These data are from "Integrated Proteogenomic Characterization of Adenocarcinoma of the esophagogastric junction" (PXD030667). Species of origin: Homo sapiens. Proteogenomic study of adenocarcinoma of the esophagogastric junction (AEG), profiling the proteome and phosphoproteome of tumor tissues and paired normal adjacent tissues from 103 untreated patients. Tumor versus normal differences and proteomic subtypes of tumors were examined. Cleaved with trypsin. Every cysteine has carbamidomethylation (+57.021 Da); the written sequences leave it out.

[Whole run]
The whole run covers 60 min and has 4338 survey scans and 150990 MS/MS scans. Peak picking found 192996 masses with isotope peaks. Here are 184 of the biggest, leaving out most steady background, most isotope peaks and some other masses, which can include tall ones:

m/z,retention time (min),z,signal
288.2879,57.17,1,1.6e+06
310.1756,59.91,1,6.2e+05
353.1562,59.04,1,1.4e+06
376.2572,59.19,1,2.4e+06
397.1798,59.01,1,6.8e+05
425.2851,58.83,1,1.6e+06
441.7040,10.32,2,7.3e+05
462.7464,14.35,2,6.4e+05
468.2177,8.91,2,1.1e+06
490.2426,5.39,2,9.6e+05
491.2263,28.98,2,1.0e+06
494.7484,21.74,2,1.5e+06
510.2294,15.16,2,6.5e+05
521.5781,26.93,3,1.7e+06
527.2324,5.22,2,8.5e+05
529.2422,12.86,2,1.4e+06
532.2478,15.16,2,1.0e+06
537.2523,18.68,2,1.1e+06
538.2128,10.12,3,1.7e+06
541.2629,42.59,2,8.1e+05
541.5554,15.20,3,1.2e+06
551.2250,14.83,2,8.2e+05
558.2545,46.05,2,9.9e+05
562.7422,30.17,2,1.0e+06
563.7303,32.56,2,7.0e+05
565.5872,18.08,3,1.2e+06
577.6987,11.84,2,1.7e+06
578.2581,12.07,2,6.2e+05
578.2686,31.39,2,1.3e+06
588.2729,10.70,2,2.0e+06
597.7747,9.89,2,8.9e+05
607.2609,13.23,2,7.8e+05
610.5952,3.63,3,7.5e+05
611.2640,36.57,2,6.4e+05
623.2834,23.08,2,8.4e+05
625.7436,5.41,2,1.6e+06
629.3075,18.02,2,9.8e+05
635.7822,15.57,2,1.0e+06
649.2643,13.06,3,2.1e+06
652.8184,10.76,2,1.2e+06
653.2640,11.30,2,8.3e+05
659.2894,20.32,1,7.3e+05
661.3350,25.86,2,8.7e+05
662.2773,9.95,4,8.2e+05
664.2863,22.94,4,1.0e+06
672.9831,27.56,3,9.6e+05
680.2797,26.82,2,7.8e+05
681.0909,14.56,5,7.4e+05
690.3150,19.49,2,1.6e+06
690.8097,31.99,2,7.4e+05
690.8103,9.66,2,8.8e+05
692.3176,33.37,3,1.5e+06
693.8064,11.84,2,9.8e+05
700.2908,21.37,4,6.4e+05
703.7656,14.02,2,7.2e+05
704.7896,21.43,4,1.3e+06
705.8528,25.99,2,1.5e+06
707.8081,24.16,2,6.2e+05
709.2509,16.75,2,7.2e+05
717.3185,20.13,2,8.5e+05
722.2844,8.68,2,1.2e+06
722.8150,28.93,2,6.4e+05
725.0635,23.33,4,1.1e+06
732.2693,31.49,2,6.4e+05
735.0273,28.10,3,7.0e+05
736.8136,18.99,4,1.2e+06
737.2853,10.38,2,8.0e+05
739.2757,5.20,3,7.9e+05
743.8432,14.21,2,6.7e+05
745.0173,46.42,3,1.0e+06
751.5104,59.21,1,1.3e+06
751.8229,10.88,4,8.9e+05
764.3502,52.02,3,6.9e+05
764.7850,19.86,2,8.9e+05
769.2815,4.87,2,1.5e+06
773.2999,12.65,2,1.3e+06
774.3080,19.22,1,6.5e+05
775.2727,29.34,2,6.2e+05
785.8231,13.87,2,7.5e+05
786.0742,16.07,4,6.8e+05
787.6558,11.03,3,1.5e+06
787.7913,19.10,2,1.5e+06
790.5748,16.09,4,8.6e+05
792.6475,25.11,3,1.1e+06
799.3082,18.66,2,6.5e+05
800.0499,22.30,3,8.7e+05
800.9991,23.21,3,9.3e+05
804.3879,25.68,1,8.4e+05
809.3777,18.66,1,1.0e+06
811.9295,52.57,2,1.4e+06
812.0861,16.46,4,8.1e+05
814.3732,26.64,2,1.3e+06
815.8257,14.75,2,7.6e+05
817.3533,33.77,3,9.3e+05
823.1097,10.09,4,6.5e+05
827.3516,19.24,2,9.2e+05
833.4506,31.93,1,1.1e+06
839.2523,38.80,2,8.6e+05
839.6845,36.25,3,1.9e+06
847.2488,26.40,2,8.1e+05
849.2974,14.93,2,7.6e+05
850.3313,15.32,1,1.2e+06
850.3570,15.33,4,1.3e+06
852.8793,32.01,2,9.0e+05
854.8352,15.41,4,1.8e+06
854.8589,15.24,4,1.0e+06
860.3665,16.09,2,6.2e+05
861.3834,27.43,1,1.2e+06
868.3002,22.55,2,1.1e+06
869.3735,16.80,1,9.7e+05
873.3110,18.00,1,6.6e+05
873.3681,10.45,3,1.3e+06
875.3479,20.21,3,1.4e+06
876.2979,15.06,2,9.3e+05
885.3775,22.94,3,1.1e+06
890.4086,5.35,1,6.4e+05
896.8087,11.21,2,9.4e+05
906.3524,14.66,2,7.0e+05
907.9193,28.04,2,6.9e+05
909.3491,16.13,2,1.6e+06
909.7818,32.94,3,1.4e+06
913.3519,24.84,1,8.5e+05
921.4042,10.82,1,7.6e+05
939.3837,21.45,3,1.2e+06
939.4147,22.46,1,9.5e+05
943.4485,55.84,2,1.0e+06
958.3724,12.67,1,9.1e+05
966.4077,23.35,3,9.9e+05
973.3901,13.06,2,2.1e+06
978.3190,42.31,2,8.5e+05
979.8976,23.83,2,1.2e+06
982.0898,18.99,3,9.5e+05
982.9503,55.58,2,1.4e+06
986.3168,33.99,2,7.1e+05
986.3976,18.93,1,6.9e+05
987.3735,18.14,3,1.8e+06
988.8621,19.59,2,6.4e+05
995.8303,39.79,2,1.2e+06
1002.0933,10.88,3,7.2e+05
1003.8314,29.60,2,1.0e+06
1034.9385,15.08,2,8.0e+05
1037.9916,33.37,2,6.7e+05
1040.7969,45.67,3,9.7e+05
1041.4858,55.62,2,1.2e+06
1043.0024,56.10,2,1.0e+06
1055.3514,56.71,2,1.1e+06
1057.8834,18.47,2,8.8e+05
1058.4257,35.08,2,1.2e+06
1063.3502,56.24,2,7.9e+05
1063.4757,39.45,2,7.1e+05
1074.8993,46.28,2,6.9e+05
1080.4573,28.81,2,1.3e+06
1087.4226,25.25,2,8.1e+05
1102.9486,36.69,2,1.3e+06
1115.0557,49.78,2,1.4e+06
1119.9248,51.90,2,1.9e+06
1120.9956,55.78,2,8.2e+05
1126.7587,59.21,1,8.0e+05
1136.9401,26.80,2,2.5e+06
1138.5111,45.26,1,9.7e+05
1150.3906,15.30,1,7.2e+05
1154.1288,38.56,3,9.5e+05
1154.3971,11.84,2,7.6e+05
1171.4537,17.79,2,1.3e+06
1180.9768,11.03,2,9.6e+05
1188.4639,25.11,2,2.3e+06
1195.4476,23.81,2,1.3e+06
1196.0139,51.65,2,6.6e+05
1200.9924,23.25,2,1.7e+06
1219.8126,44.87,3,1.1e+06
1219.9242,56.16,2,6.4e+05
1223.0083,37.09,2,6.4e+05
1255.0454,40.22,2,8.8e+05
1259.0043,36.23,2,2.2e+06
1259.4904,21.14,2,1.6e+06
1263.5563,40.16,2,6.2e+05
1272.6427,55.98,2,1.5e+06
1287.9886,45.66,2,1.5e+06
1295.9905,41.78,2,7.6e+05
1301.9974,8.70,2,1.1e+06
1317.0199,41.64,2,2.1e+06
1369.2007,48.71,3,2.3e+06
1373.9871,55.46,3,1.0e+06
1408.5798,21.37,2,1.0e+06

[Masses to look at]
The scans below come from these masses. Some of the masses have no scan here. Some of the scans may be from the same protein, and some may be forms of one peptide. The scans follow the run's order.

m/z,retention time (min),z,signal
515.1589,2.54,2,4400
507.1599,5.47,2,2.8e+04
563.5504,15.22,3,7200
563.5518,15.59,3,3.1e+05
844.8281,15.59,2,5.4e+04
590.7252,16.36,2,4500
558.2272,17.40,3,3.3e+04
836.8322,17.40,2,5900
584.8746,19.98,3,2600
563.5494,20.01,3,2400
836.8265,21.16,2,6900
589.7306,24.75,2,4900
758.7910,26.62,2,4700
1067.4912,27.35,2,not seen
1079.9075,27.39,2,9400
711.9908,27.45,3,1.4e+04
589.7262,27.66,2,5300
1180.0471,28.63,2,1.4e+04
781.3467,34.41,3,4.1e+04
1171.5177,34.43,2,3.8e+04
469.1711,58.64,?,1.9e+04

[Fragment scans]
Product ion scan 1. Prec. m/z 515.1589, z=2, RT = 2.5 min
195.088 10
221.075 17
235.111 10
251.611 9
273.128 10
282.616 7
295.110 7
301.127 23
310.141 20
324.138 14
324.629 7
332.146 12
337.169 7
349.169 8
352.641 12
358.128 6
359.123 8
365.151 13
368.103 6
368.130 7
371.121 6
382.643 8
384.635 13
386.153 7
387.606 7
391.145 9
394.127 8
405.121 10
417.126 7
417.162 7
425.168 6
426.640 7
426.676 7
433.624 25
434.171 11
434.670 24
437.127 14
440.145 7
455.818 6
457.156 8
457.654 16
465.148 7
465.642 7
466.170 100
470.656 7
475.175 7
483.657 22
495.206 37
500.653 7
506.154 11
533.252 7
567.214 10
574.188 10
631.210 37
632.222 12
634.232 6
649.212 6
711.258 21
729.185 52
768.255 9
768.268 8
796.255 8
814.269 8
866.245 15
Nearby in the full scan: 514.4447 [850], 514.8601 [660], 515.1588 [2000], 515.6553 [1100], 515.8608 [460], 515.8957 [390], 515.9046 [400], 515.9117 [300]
Plausible peptides: {"YHGHS(+79.97)M(+15.99)SD": "95%"}
From: Pyruvate dehydrogenase E1 component subunit alpha, somatic form, mitochondrial (PDHA1, P08559) (or a close relative)
Fragment annotation: 195.088 (int HG); 221.075 (y2); 282.616 (b5-98^2); 301.127 (b2); 332.146 (int HGH); 384.635 (y7-98^2); 405.121 (b6^2); 433.624 (y7^2); 437.127 (y4-98); 466.170 (prec-98^2); 495.206 (b4); 506.154 (prec-18^2); 574.188 (y5-98); 631.210 (y6-98); 711.258 (b6-98); 729.185 (y6); 768.268 (y7-98); 866.245 (y7)

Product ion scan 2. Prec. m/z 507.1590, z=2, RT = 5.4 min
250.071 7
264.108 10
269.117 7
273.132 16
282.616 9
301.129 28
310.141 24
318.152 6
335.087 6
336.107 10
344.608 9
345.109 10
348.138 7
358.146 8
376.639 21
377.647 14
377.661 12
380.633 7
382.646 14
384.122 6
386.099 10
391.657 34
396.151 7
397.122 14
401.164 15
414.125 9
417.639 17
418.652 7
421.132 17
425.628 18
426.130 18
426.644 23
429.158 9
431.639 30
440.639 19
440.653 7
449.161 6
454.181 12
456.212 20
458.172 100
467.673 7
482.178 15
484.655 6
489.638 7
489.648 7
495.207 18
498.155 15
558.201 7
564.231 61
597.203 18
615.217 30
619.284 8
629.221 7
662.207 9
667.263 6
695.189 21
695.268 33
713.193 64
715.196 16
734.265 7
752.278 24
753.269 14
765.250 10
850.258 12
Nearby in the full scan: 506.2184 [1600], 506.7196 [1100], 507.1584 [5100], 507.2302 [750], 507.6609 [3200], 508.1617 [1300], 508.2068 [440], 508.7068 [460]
Against scan 1, the neutral mass is about 16.00 Da lighter. Shared peaks include scan 1's b2 and b4. Shifted by that mass, divided by the ion's charge: that scan's b6^2 to 397.122, y6 to 713.193, y7 to 850.258, y7^2 to 425.628.
Plausible peptides: {"YHGHS(+79.97)MSD": "99%"}
From: Pyruvate dehydrogenase E1 component subunit alpha, somatic form, mitochondrial (PDHA1, P08559) (or a close relative)
Fragment annotation: 273.132 (a2); 282.616 (b5-98^2); 301.129 (b2); 348.138 (b6-98^2); 358.146 (b3); 376.639 (y7-98^2); 391.657 (b7-98^2); 397.122 (b6^2); 421.132 (y4-98); 425.628 (y7^2); 426.130 (y7^2 13C); 431.639 (b7-18^2); 440.639 (b7^2); 458.172 (prec-98^2); 495.207 (b4); 498.155 (prec-18^2); 558.201 (y5-98); 564.231 (b5-98); 615.217 (y6-98); 662.207 (b5); 695.189 (y6-18); 695.268 (b6-98); 713.193 (y6); 752.278 (y7-98); 850.258 (y7)

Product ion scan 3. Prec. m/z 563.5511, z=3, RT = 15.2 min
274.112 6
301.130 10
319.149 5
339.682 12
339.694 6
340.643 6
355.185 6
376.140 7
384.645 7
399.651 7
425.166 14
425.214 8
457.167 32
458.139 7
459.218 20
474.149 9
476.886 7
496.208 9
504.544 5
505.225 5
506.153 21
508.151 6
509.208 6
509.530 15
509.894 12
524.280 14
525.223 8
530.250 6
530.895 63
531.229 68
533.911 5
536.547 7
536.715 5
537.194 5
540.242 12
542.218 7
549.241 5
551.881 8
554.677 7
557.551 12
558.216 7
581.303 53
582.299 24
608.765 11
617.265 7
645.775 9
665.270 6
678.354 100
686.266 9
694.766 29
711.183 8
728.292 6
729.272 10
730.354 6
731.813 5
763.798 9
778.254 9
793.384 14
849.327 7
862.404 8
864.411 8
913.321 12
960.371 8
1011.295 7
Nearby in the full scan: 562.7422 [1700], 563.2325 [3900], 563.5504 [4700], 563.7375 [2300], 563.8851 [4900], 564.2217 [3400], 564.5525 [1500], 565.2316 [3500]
Plausible peptides: {"YHGHSM(+15.99)S(+79.97)DPGVSYR": "80%", "YHGHS(+79.97)M(+15.99)SDPGVSYR": "15%"}
Positional isomers that this scan does not fully resolve.
From: Pyruvate dehydrogenase E1 component subunit alpha, somatic form, mitochondrial (PDHA1, P08559) (or a close relative)
Fragment annotation (best match): 301.130 (b2); 339.682 (y6^2); 399.651 (b7-98^2); 425.214 (y3); 457.167 (b8-98^2); 505.225 (y9-98^2); 506.153 (b8^2); 524.280 (y4); 530.895 (prec-98^3); 531.229 (prec-98^3 13C); 542.218 (prec-64^3); 554.677 (b9^2); 557.551 (prec-18^3); 581.303 (y5); 617.265 (y11-98^2); 645.775 (y12-98^2); 678.354 (y6); 686.266 (y12-17^2); 694.766 (y12^2); 729.272 (b6); 793.384 (y7); 862.404 (y8-98); 913.321 (b8-98); 960.371 (y8); 1011.295 (b8)

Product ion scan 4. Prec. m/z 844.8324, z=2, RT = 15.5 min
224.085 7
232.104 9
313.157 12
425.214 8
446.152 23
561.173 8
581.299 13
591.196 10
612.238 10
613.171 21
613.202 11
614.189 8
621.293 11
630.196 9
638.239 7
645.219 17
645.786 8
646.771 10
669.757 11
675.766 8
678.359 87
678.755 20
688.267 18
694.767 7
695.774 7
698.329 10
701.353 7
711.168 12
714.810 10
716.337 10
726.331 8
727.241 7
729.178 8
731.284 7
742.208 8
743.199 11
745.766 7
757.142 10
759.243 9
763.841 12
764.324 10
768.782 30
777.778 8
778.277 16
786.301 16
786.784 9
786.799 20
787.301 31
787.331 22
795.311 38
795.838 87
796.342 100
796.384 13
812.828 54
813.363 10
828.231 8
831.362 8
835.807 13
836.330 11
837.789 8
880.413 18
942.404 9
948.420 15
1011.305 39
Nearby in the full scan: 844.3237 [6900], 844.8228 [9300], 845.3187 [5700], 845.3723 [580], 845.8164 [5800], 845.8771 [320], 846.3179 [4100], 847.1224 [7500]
Plausible peptides: {"YHGHS(+79.97)M(+15.99)SDPGVSYR": "90%"}
From: Pyruvate dehydrogenase E1 component subunit alpha, somatic form, mitochondrial (PDHA1, P08559) (or a close relative)
Fragment annotation: 425.214 (y3); 581.299 (y5); 645.786 (y12-98^2); 678.359 (y6); 694.767 (y12^2); 795.838 (prec-98^2); 796.342 (prec-98^2 13C); 812.828 (prec-64^2); 880.413 (y8); 1011.305 (b8)

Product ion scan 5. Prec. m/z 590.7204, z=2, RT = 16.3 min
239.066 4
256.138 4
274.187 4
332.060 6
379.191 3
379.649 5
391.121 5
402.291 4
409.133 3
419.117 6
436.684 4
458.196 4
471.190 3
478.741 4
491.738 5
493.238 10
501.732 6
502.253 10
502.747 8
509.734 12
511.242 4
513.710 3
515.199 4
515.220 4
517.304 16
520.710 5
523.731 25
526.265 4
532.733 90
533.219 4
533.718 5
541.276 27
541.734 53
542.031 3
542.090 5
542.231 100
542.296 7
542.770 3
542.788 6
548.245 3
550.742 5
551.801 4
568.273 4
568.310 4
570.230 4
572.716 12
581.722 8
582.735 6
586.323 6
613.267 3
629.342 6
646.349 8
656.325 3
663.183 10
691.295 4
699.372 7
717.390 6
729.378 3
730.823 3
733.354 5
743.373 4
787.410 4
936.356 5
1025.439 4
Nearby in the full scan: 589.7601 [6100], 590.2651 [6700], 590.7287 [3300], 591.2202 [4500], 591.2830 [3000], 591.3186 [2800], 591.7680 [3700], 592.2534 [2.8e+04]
Plausible peptides: no peptide assigned

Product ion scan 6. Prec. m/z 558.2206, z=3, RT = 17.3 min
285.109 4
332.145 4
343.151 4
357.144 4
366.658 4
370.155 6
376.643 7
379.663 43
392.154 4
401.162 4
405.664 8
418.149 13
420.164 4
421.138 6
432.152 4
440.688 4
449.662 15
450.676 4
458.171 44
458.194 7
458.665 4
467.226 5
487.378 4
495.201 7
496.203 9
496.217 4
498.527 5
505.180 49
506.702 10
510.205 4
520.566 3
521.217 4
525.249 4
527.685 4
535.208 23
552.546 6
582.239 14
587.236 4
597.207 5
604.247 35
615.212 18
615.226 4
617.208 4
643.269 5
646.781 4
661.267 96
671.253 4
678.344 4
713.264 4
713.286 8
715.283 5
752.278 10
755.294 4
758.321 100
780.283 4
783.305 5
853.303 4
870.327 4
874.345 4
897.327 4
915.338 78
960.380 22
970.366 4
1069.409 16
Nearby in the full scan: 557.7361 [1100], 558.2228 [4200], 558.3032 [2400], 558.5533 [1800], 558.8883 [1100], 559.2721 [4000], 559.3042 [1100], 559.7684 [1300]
Plausible peptides: {"YHGHSMSDPGVSY(+79.97)R": "99%"}
From: Pyruvate dehydrogenase E1 component subunit alpha, somatic form, mitochondrial (PDHA1, P08559) (or a close relative)
Fragment annotation: 332.145 (int HGH); 357.144 (b6^2); 379.663 (y6^2); 418.149 (y2); 421.138 (int SMSD); 458.171 (b8^2); 495.201 (b4); 505.180 (y3); 506.702 (b9^2); 535.208 (b10^2); 552.546 (prec-17^3); 582.239 (b5); 604.247 (y4); 661.267 (y5); 713.286 (b6); 755.294 (y13^2); 758.321 (y6); 897.327 (b8-18); 915.338 (b8); 960.380 (y8); 1069.409 (b10)

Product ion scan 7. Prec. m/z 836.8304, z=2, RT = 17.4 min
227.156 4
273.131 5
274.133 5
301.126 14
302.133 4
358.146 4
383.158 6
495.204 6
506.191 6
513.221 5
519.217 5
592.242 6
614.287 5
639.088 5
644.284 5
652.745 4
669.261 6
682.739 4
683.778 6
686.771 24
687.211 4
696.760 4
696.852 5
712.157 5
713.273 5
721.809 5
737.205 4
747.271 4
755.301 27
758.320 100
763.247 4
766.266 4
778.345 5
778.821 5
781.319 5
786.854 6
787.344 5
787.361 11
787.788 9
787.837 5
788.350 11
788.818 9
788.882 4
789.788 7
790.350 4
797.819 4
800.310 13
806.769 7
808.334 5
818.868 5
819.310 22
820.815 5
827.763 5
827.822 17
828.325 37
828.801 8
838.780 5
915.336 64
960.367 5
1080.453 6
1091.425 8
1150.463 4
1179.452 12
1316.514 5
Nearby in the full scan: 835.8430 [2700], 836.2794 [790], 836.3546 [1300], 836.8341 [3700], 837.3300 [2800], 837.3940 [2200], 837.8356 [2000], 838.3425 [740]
Same neutral mass as scan 6, in a different charge state and at about the same time. Recurring here: that scan's b4, b6, b8, y6, y8 and y13^2.
Plausible peptides: {"YHGHSMSDPGVSY(+79.97)R": "80%", "YHGHSMSDPGVS(+79.97)YR": "20%"}
Positional isomers that this scan does not fully resolve.
From: Pyruvate dehydrogenase E1 component subunit alpha, somatic form, mitochondrial (PDHA1, P08559) (or a close relative)
Fragment annotation (best match): 273.131 (a2); 301.126 (b2); 358.146 (b3); 495.204 (b4); 686.771 (y12^2); 713.273 (b6); 755.301 (y13^2); 758.320 (y6); 787.837 (prec-98^2); 800.310 (b7); 827.822 (prec-18^2); 828.325 (prec-17^2); 915.336 (b8); 960.367 (y8); 1091.425 (y9); 1150.463 (b11-18)

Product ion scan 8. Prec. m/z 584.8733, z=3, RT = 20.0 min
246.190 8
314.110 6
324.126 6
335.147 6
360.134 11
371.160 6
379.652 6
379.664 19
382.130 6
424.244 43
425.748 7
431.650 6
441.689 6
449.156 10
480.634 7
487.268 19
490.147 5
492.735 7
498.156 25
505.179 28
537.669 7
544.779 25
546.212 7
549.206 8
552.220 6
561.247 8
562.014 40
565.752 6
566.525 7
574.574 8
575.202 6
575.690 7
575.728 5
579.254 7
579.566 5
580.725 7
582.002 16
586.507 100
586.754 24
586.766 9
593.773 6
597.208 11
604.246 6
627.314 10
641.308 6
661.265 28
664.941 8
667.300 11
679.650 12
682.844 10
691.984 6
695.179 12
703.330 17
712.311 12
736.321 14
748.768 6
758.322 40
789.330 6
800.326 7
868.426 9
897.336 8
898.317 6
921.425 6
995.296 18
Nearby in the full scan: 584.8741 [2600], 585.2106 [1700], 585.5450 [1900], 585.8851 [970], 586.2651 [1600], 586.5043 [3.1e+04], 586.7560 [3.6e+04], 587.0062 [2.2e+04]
Plausible peptides: {"YHGHS(+79.97)MSDPGVSY(+79.97)R": "50%", "Y(+79.97)HGHSMSDPGVSY(+79.97)R": "25%", "YHGHSMS(+79.97)DPGVSY(+79.97)R": "15%"}
Positional isomers that this scan does not fully resolve.
From: Pyruvate dehydrogenase E1 component subunit alpha, somatic form, mitochondrial (PDHA1, P08559) (or a close relative)
Fragment annotation (best match): 379.664 (y6^2); 498.156 (b8^2); 505.179 (y3); 537.669 (b9-18^2); 546.212 (y9^2); 552.220 (prec-98^3); 580.725 (y10-98^2); 604.246 (y4); 661.265 (y5); 758.322 (y6); 897.336 (b8-98); 995.296 (b8)

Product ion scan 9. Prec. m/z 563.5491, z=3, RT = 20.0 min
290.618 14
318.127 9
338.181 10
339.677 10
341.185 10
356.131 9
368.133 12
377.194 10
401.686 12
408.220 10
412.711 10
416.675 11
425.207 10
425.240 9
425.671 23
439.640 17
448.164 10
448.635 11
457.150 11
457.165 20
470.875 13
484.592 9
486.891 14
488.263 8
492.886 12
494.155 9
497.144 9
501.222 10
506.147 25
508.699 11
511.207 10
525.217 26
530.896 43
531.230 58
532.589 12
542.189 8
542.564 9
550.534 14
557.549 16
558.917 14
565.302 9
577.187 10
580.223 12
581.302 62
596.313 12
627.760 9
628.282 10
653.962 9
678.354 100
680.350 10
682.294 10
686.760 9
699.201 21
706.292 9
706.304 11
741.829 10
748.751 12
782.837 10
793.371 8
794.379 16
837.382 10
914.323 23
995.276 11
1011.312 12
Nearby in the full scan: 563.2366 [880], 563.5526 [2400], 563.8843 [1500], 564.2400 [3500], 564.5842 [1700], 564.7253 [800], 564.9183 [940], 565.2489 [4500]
The same neutral mass as scan 4, at another charge, but 5 min later. Shared peaks include that scan's y3, y5 and y6.
Plausible peptides: {"YHGHS(+79.97)M(+15.99)SDPGVSYR": "70%", "YHGHSM(+15.99)S(+79.97)DPGVSYR": "15%"}
Positional isomers that this scan does not fully resolve.
From: Pyruvate dehydrogenase E1 component subunit alpha, somatic form, mitochondrial (PDHA1, P08559) (or a close relative)
Fragment annotation (best match): 338.181 (y2); 339.677 (y6^2); 356.131 (b6-98^2); 425.207 (y3); 448.635 (b7^2); 457.165 (b8-98^2); 497.144 (b8-18^2); 506.147 (b8^2); 530.896 (prec-98^3); 531.230 (prec-98^3 13C); 557.549 (prec-18^3); 581.302 (y5); 678.354 (y6); 748.751 (b13-18^2); 793.371 (y7)

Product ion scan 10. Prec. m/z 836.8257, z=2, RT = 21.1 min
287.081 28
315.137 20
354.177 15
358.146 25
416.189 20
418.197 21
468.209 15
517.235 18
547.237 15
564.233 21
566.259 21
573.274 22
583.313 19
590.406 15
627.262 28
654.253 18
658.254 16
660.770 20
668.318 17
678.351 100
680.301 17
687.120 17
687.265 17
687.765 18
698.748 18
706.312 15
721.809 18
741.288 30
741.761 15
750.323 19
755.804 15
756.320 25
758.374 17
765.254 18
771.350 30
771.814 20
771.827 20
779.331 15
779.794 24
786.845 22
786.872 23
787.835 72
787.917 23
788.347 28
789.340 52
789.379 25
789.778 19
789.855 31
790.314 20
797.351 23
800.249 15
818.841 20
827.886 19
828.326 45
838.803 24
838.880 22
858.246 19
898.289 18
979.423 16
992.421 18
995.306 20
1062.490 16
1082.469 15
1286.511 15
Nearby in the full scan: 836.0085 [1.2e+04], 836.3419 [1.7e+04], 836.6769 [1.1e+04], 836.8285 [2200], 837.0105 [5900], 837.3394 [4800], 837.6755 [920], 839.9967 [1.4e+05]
Plausible peptides: {"YHGHS(+79.97)MSDPGVSYR": "75%", "YHGHSMS(+79.97)DPGVSYR": "15%"}
Positional isomers that this scan does not fully resolve.
From: Pyruvate dehydrogenase E1 component subunit alpha, somatic form, mitochondrial (PDHA1, P08559) (or a close relative)
Fragment annotation (best match): 358.146 (b3); 564.233 (b5-98); 658.254 (y11^2); 678.351 (y6); 706.312 (y13-98^2); 787.835 (prec-98^2); 828.326 (prec-17^2); 995.306 (b8)

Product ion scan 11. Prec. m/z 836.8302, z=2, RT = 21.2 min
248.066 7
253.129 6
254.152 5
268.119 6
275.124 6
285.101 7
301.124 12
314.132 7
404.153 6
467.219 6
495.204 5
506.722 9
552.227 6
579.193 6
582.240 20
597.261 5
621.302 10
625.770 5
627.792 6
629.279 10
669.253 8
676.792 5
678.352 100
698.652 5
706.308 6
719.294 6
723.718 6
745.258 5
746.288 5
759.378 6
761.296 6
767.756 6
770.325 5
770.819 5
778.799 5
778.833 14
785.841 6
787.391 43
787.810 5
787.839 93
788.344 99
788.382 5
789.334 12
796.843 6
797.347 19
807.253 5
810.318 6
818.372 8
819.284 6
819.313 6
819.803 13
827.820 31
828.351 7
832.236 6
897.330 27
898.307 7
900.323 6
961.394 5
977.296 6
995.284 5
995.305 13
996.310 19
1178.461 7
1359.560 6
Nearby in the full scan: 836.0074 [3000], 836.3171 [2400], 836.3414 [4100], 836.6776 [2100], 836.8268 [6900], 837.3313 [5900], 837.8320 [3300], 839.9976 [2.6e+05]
Plausible peptides: {"YHGHSMS(+79.97)DPGVSYR": "75%", "YHGHS(+79.97)MSDPGVSYR": "10%"}
Positional isomers that this scan does not fully resolve.
From: Pyruvate dehydrogenase E1 component subunit alpha, somatic form, mitochondrial (PDHA1, P08559) (or a close relative)
Fragment annotation (best match): 301.124 (b2); 495.204 (b4); 582.240 (b5); 678.352 (y6); 706.308 (y13-98^2); 746.288 (y13-18^2); 787.839 (prec-98^2); 788.344 (prec-98^2 13C); 827.820 (prec-18^2); 897.330 (b8-98); 977.296 (b8-18); 995.305 (b8); 1178.461 (y10)

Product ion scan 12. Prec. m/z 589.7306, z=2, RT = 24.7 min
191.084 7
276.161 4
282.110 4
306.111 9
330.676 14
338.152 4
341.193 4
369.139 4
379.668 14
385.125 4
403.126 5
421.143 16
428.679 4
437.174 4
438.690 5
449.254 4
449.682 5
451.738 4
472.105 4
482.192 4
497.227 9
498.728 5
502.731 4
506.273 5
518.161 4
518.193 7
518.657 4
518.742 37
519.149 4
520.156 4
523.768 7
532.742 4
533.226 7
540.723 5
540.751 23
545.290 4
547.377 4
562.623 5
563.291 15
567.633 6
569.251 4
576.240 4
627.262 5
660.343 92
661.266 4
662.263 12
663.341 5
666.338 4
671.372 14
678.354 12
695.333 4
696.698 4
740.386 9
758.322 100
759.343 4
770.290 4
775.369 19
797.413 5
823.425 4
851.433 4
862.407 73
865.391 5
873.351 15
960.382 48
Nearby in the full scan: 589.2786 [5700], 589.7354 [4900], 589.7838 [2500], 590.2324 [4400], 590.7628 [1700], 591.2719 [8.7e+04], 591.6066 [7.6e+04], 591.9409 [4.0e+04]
Relative to scan 6, the neutral mass is about 494.19 Da lighter. The peaks in common include that scan's y5, y6, y6^2 and y8. Shifted by that mass: scan 6's b8 to 421.143 (b4 here).
Plausible peptides: {"SMSDPGVS(+79.97)YR": "99%"}
From: Pyruvate dehydrogenase E1 component subunit alpha, somatic form, mitochondrial (PDHA1, P08559) (or a close relative)
Fragment annotation: 191.084 (a2); 306.111 (b3); 330.676 (y6-98^2); 379.668 (y6^2); 403.126 (b4-18); 421.143 (b4); 437.174 (y7^2); 497.227 (y9-98^2); 506.273 (y4-98); 518.193 (b5); 540.751 (prec-98^2); 563.291 (y5-98); 660.343 (y6-98); 661.266 (y5); 758.322 (y6); 775.369 (y7-98); 862.407 (y8-98); 873.351 (y7); 960.382 (y8)

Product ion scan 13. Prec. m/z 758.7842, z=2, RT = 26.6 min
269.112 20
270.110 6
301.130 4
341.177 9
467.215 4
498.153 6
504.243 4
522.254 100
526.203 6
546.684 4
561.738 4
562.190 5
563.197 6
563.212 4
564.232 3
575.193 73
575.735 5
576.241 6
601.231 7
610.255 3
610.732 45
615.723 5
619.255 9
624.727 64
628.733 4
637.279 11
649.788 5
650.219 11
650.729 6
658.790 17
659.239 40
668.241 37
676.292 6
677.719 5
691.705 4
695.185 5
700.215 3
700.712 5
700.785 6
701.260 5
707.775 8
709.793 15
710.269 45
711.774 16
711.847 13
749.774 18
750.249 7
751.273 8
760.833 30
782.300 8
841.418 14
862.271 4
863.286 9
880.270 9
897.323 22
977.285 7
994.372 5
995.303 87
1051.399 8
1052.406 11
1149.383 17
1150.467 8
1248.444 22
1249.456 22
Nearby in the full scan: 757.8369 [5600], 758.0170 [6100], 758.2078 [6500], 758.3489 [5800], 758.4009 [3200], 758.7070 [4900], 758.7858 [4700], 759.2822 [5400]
Plausible peptides: {"YHGHS(+79.97)MSDPGVSY": "95%"}
From: Pyruvate dehydrogenase E1 component subunit alpha, somatic form, mitochondrial (PDHA1, P08559) (or a close relative)
Fragment annotation: 269.112 (y2); 270.110 (int DPG); 301.130 (b2); 498.153 (b8^2); 504.243 (y5-18); 522.254 (y5); 526.203 (b10-98^2); 546.684 (b9^2); 564.232 (b5-98); 575.193 (b10^2); 575.735 (b11-98^2); 576.241 (b11-98^2 13C); 615.723 (b11-18^2); 619.255 (b12-98^2); 624.727 (b11^2); 637.279 (y6); 659.239 (b12-18^2); 668.241 (b12^2); 709.793 (prec-98^2); 749.774 (prec-18^2); 782.300 (b7-98); 862.271 (b7-18); 880.270 (b7); 897.323 (b8-98); 977.285 (b8-18); 994.372 (b9-98); 995.303 (b8); 1051.399 (b10-98); 1149.383 (b10); 1150.467 (b11-98); 1248.444 (b11); 1249.456 (b11 13C)

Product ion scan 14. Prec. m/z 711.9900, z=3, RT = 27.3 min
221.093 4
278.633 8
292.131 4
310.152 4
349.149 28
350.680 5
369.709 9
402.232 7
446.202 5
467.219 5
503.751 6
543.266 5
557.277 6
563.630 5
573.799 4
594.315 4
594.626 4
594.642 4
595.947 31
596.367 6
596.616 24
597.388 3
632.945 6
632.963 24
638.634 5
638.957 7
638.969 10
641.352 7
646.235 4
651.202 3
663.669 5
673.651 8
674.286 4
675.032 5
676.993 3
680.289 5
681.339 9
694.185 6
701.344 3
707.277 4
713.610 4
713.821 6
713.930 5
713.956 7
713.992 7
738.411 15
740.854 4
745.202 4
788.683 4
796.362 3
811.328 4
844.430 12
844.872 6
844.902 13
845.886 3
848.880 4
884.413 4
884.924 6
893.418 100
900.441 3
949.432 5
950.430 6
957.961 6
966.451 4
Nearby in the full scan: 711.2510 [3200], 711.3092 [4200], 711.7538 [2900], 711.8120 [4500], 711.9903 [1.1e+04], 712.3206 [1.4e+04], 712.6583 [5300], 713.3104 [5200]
Plausible peptides: {"GYQPPNPHPGPSS(+79.97)PPAAPASK": "70%", "GYQPPNPHPGPS(+79.97)SPPAAPASK": "20%"}
Positional isomers that this scan does not fully resolve.
From: Ribonuclease P protein subunit p25 (RPP25, Q9BUL9)
Fragment annotation (best match): 221.093 (b2); 349.149 (b3); 369.709 (y8^2); 402.232 (y4); 446.202 (b4); 543.266 (int PPNPH); 595.947 (y18^3); 638.634 (y19^3); 638.969 (y19^3 13C); 641.352 (y7); 738.411 (y8); 796.362 (y16^2); 844.430 (y18-98^2); 884.413 (y18-18^2); 893.418 (y18^2)

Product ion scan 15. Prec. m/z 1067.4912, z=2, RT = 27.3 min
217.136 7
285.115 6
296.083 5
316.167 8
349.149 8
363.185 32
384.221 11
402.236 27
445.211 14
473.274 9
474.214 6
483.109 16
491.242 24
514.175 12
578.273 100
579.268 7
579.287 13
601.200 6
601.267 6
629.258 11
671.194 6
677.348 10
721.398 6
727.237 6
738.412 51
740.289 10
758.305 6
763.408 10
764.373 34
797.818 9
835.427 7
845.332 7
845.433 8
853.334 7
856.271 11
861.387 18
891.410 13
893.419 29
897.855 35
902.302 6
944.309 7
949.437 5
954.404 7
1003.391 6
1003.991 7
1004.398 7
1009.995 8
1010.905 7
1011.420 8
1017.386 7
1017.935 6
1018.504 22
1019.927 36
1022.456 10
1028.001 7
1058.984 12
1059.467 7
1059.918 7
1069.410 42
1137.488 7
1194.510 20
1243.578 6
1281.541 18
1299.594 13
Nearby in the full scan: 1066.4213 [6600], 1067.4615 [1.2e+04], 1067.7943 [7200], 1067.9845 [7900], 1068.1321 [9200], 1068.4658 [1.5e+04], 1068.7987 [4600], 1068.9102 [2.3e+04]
Plausible peptides: {"GYQPPNPHPGPSS(+79.97)PPAAPASK": "55%", "GYQPPNPHPGPS(+79.97)SPPAAPASK": "15%"}
Positional isomers that this scan does not fully resolve.
From: Ribonuclease P protein subunit p25 (RPP25, Q9BUL9), if the peptide is right
Fragment annotation (best match): 349.149 (b3); 384.221 (y4-18); 402.236 (y4); 473.274 (y5); 721.398 (y8-17); 738.412 (y8); 891.410 (b8); 893.419 (y18^2); 1018.504 (prec-98^2); 1058.984 (prec-17^2); 1243.578 (y13)

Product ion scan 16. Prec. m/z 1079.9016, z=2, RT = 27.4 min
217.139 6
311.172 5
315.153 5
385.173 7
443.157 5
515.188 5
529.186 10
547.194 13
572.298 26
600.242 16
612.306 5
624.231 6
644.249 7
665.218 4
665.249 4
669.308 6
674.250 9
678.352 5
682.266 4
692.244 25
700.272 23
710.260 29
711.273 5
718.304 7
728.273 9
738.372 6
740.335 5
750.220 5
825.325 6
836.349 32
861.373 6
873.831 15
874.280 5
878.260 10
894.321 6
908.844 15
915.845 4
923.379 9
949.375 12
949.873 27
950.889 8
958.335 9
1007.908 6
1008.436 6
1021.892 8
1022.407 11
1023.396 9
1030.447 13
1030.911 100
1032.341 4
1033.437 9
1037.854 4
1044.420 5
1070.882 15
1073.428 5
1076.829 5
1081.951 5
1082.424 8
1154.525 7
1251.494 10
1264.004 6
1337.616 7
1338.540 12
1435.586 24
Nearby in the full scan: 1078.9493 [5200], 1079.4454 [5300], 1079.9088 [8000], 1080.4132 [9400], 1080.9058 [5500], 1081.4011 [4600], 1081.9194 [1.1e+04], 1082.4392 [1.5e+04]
Plausible peptides: none found

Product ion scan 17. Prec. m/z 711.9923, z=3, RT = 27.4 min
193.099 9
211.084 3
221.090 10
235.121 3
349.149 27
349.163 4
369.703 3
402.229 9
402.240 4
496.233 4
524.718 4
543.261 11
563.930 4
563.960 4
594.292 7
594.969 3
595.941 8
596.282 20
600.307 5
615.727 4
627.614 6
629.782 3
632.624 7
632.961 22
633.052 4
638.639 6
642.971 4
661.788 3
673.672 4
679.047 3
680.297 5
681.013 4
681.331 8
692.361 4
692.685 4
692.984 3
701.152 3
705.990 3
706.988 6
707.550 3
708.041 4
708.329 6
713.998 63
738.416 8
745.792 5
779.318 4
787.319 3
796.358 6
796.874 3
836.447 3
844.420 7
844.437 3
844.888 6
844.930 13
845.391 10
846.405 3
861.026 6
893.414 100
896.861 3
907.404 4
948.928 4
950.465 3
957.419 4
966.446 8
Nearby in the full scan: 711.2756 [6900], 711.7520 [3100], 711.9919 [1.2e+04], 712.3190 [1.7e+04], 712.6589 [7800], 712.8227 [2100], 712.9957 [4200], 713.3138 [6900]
Plausible peptides: {"GYQPPNPHPGPSS(+79.97)PPAAPASK": "50%", "GYQPPNPHPGPS(+79.97)SPPAAPASK": "15%"}
Positional isomers that this scan does not fully resolve.
From: Ribonuclease P protein subunit p25 (RPP25, Q9BUL9), if the peptide is right
Fragment annotation (best match): 193.099 (a2); 221.090 (b2); 349.149 (b3); 349.163 (int NPH); 402.240 (y4); 543.261 (b5); 692.984 (y20^3); 705.990 (prec-18^3); 738.416 (y8); 787.319 (b15-17^2); 796.358 (y16^2); 844.437 (y18-98^2); 844.888 (y17^2); 845.391 (y17^2 13C); 893.414 (y18^2); 948.928 (y19-17^2)

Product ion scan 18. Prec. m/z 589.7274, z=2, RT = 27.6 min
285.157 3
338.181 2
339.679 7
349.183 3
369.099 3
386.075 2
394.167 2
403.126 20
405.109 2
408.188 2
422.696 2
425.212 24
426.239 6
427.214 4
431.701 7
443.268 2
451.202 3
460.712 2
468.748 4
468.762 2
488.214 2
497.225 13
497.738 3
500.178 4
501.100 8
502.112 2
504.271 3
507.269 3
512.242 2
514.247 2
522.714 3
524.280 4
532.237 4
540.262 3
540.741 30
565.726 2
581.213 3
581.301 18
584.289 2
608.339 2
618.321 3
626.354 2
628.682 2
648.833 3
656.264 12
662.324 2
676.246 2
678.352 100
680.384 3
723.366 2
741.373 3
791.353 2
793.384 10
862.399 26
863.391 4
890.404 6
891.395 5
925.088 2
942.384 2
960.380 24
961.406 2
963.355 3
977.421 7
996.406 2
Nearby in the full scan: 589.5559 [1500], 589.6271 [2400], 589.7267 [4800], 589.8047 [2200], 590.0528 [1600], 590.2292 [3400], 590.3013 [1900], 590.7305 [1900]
Relative to scan 4, this peptide measures about 510.21 Da lighter. Shared peaks include that scan's y3, y5 and y6. Shifted by that mass: that scan's b8 to 501.100 (b4 here).
Plausible peptides: {"SMS(+79.97)DPGVSYR": "99%"}
From: Pyruvate dehydrogenase E1 component subunit alpha, somatic form, mitochondrial (PDHA1, P08559) (or a close relative)
Fragment annotation: 338.181 (y2); 339.679 (y6^2); 386.075 (b3); 403.126 (b4-98); 408.188 (y3-17); 425.212 (y3); 431.701 (y8-98^2); 497.225 (y9-98^2); 500.178 (b5-98); 501.100 (b4); 524.280 (y4); 540.741 (prec-98^2); 581.213 (prec-17^2); 581.301 (y5); 656.264 (b7-98); 678.352 (y6); 793.384 (y7); 862.399 (y8-98); 960.380 (y8)

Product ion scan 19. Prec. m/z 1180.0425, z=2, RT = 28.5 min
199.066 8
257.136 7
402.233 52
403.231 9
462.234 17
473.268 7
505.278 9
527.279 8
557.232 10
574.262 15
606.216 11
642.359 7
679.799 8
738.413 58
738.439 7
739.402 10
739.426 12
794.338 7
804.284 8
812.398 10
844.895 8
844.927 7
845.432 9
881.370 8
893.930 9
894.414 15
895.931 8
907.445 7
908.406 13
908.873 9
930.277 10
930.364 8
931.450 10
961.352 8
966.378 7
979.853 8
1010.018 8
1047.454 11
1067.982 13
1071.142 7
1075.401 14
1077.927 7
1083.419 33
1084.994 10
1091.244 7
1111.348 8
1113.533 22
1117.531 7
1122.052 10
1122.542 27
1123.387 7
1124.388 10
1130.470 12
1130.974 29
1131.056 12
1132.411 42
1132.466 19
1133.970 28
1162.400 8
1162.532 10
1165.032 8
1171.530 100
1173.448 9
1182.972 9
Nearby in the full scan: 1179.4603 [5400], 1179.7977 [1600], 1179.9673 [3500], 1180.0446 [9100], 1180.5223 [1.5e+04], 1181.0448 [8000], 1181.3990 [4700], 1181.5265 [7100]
Plausible peptides: {"QPGYQPPNPHPGPSS(+79.97)PPAAPASK": "75%", "QPGYQPPNPHPGPS(+79.97)SPPAAPASK": "15%"}
Positional isomers that this scan does not fully resolve.
From: Ribonuclease P protein subunit p25 (RPP25, Q9BUL9)
Fragment annotation (best match): 402.233 (y4); 473.268 (y5); 505.278 (int PPAAPA); 527.279 (y6-17); 557.232 (b5-17); 574.262 (b5); 738.413 (y8); 844.895 (y17^2); 908.406 (b17^2); 1131.056 (prec-98^2); 1171.530 (prec-17^2)

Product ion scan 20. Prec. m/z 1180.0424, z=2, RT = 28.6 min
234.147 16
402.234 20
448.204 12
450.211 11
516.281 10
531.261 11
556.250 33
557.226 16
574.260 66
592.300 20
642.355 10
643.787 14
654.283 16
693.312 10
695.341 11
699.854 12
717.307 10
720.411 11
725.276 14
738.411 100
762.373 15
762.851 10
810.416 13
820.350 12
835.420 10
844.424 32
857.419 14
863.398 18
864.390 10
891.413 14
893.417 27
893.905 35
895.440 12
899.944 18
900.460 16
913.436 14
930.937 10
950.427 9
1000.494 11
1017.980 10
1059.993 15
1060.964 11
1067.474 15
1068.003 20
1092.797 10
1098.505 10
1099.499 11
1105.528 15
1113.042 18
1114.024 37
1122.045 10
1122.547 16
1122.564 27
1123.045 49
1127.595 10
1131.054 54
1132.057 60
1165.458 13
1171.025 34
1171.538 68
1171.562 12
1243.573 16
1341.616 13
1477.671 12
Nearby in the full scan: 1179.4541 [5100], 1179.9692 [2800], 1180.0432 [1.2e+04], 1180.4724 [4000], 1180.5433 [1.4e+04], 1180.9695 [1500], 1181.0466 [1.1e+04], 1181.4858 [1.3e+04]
Plausible peptides: {"QPGYQPPNPHPGPSS(+79.97)PPAAPASK": "75%", "QPGYQPPNPHPGPS(+79.97)SPPAAPASK": "10%"}
Positional isomers that this scan does not fully resolve.
From: Ribonuclease P protein subunit p25 (RPP25, Q9BUL9)
Fragment annotation (best match): 234.147 (y2); 402.234 (y4); 556.250 (b5-18); 557.226 (b5-17); 574.260 (b5); 654.283 (b6-17); 720.411 (y8-18); 738.411 (y8); 844.424 (y18-98^2); 864.390 (b8-18); 893.417 (y18^2); 1067.474 (y21^2); 1098.505 (b10-18); 1099.499 (b10-17); 1131.054 (prec-98^2); 1171.025 (prec-18^2); 1171.538 (prec-17^2); 1243.573 (y13); 1477.671 (y15)

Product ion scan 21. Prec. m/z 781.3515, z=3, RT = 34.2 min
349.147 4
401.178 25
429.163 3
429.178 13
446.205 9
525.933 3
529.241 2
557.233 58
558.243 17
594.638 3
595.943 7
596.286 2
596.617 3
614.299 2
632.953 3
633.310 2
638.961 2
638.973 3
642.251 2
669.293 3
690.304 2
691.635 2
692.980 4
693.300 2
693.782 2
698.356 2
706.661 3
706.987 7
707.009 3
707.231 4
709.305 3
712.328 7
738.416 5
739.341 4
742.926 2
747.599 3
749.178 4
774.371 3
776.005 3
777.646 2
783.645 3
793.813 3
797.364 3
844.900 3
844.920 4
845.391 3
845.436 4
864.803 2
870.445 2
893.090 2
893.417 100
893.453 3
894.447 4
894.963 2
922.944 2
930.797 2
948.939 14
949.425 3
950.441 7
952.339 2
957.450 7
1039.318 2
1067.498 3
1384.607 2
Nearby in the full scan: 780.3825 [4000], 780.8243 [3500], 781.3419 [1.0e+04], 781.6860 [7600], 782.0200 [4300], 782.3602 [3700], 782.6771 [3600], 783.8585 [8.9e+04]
Plausible peptides: {"(-17.03)-QPGYQPPNPHPGPSS(+79.97)PPAAPASK": "75%", "(-17.03)-QPGYQPPNPHPGPS(+79.97)SPPAAPASK": "15%"}
Positional isomers that this scan does not fully resolve.
From: Ribonuclease P protein subunit p25 (RPP25, Q9BUL9)
Fragment annotation (best match): 429.178 (b4); 446.205 (int PGYQ); 529.241 (a5); 557.233 (b5); 738.416 (y8); 739.341 (y15^2); 793.813 (b15-18^2); 844.900 (y17^2); 893.417 (y18^2); 948.939 (y19-17^2); 957.450 (y19^2); 1067.498 (y21^2)

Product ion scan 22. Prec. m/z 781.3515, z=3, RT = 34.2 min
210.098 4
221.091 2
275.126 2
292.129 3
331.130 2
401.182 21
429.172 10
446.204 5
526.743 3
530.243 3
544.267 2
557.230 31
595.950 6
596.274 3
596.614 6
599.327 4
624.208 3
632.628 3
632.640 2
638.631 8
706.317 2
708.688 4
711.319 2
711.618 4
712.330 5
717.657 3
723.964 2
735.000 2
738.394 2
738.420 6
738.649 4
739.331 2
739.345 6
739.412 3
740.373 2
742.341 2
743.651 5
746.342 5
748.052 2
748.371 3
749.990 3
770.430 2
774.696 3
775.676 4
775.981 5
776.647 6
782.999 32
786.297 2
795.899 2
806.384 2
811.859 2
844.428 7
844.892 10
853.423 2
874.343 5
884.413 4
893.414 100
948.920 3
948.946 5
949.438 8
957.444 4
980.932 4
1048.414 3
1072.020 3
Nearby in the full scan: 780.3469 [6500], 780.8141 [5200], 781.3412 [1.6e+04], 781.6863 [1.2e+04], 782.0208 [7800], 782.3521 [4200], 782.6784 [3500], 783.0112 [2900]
Plausible peptides: {"(-17.03)-QPGYQPPNPHPGPSS(+79.97)PPAAPASK": "50%", "(-17.03)-QPGYQPPNPHPGPS(+79.97)SPPAAPASK": "10%"}
Positional isomers that this scan does not fully resolve.
From: Ribonuclease P protein subunit p25 (RPP25, Q9BUL9), if the peptide is right
Fragment annotation (best match): 221.091 (int GY); 292.129 (int YQ); 401.182 (a4); 429.172 (b4); 446.204 (int PGYQ); 557.230 (b5); 738.420 (y8); 739.345 (y15^2); 775.676 (prec-17^3); 795.899 (y17-98^2); 844.428 (y18-98^2); 844.892 (y17^2); 884.413 (y18-18^2); 893.414 (y18^2); 948.946 (y19-17^2); 957.444 (y19^2)

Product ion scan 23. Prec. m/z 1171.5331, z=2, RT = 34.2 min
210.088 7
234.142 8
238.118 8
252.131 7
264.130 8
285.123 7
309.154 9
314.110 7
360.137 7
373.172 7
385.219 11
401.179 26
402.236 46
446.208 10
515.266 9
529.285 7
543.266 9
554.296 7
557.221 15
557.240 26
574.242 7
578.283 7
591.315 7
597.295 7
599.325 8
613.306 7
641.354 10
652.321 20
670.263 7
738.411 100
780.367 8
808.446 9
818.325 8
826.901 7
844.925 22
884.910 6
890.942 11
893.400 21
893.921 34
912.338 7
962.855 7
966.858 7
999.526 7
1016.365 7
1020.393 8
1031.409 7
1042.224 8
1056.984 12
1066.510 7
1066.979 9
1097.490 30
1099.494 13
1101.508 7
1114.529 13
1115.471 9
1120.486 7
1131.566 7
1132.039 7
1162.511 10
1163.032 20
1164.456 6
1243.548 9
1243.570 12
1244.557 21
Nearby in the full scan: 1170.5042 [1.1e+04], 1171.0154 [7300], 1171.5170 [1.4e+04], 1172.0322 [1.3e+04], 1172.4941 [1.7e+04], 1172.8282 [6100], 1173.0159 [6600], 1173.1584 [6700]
Plausible peptides: {"(-17.03)-QPGYQPPNPHPGPSS(+79.97)PPAAPASK": "75%", "(-17.03)-QPGYQPPNPHPGPS(+79.97)SPPAAPASK": "15%"}
Positional isomers that this scan does not fully resolve.
From: Ribonuclease P protein subunit p25 (RPP25, Q9BUL9)
Fragment annotation (best match): 234.142 (y2); 238.118 (a3); 252.131 (int PGP); 309.154 (int PPN); 402.236 (y4); 543.266 (int PPNPH); 557.240 (b5); 641.354 (y7); 738.411 (y8); 884.910 (y18-17^2); 1099.494 (b10); 1162.511 (prec-18^2); 1163.032 (prec-17^2); 1243.570 (y13)

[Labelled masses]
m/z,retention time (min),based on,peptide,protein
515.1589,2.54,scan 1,YHGHS(+79.97)M(+15.99)SD,PDHA1 (or a close relative)
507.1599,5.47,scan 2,YHGHS(+79.97)MSD,PDHA1 (or a close relative)
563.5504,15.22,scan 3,YHGHSM(+15.99)S(+79.97)DPGVSYR (site uncertain),PDHA1 (or a close relative)
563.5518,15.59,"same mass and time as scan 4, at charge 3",YHGHS(+79.97)M(+15.99)SDPGVSYR,PDHA1 (or a close relative)
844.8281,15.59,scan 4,YHGHS(+79.97)M(+15.99)SDPGVSYR,PDHA1 (or a close relative)
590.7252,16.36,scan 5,no label,-
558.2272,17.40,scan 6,YHGHSMSDPGVSY(+79.97)R,PDHA1 (or a close relative)
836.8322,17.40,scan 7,YHGHSMSDPGVSY(+79.97)R (site uncertain),PDHA1 (or a close relative)
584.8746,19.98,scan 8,YHGHS(+79.97)MSDPGVSY(+79.97)R (site uncertain),PDHA1 (or a close relative)
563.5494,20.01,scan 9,YHGHS(+79.97)M(+15.99)SDPGVSYR (site uncertain),PDHA1 (or a close relative)
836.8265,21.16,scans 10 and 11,YHGHSMS(+79.97)DPGVSYR (site uncertain),PDHA1 (or a close relative)
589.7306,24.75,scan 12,SMSDPGVS(+79.97)YR,PDHA1 (or a close relative)
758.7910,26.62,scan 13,YHGHS(+79.97)MSDPGVSY,PDHA1 (or a close relative)
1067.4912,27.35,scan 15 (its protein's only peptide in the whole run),GYQPPNPHPGPSS(+79.97)PPAAPASK (uncertain),"RPP25, if the peptide is right (rests on one peptide)"
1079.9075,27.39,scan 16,no label,-
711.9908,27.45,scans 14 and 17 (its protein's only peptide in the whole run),GYQPPNPHPGPSS(+79.97)PPAAPASK (site uncertain),RPP25 (rests on one peptide)
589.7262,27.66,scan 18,SMS(+79.97)DPGVSYR,PDHA1 (or a close relative)
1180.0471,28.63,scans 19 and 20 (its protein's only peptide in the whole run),QPGYQPPNPHPGPSS(+79.97)PPAAPASK (site uncertain),RPP25 (rests on one peptide)
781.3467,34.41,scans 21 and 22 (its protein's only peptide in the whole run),(-17.03)-QPGYQPPNPHPGPSS(+79.97)PPAAPASK (site uncertain),RPP25 (rests on one peptide)
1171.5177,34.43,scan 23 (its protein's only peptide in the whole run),(-17.03)-QPGYQPPNPHPGPSS(+79.97)PPAAPASK (site uncertain),RPP25 (rests on one peptide)
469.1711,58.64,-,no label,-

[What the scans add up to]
- Scans 1, 2, 3, 4, 6, 7, 8, 9, 10, 11, 12, 13 and 18: 4 peptides of Pyruvate dehydrogenase E1 component subunit alpha, somatic form, mitochondrial (PDHA1, P08559). These scans cover residues 289-302 of its 390 residues. Each could also come from a close relative.
- Scans 14, 19, 20, 21 and 23: 2 peptides of Ribonuclease P protein subunit p25 (RPP25, Q9BUL9). These scans cover residues 148-170 of its 199 residues. Scans 15, 17 and 22 may belong here too.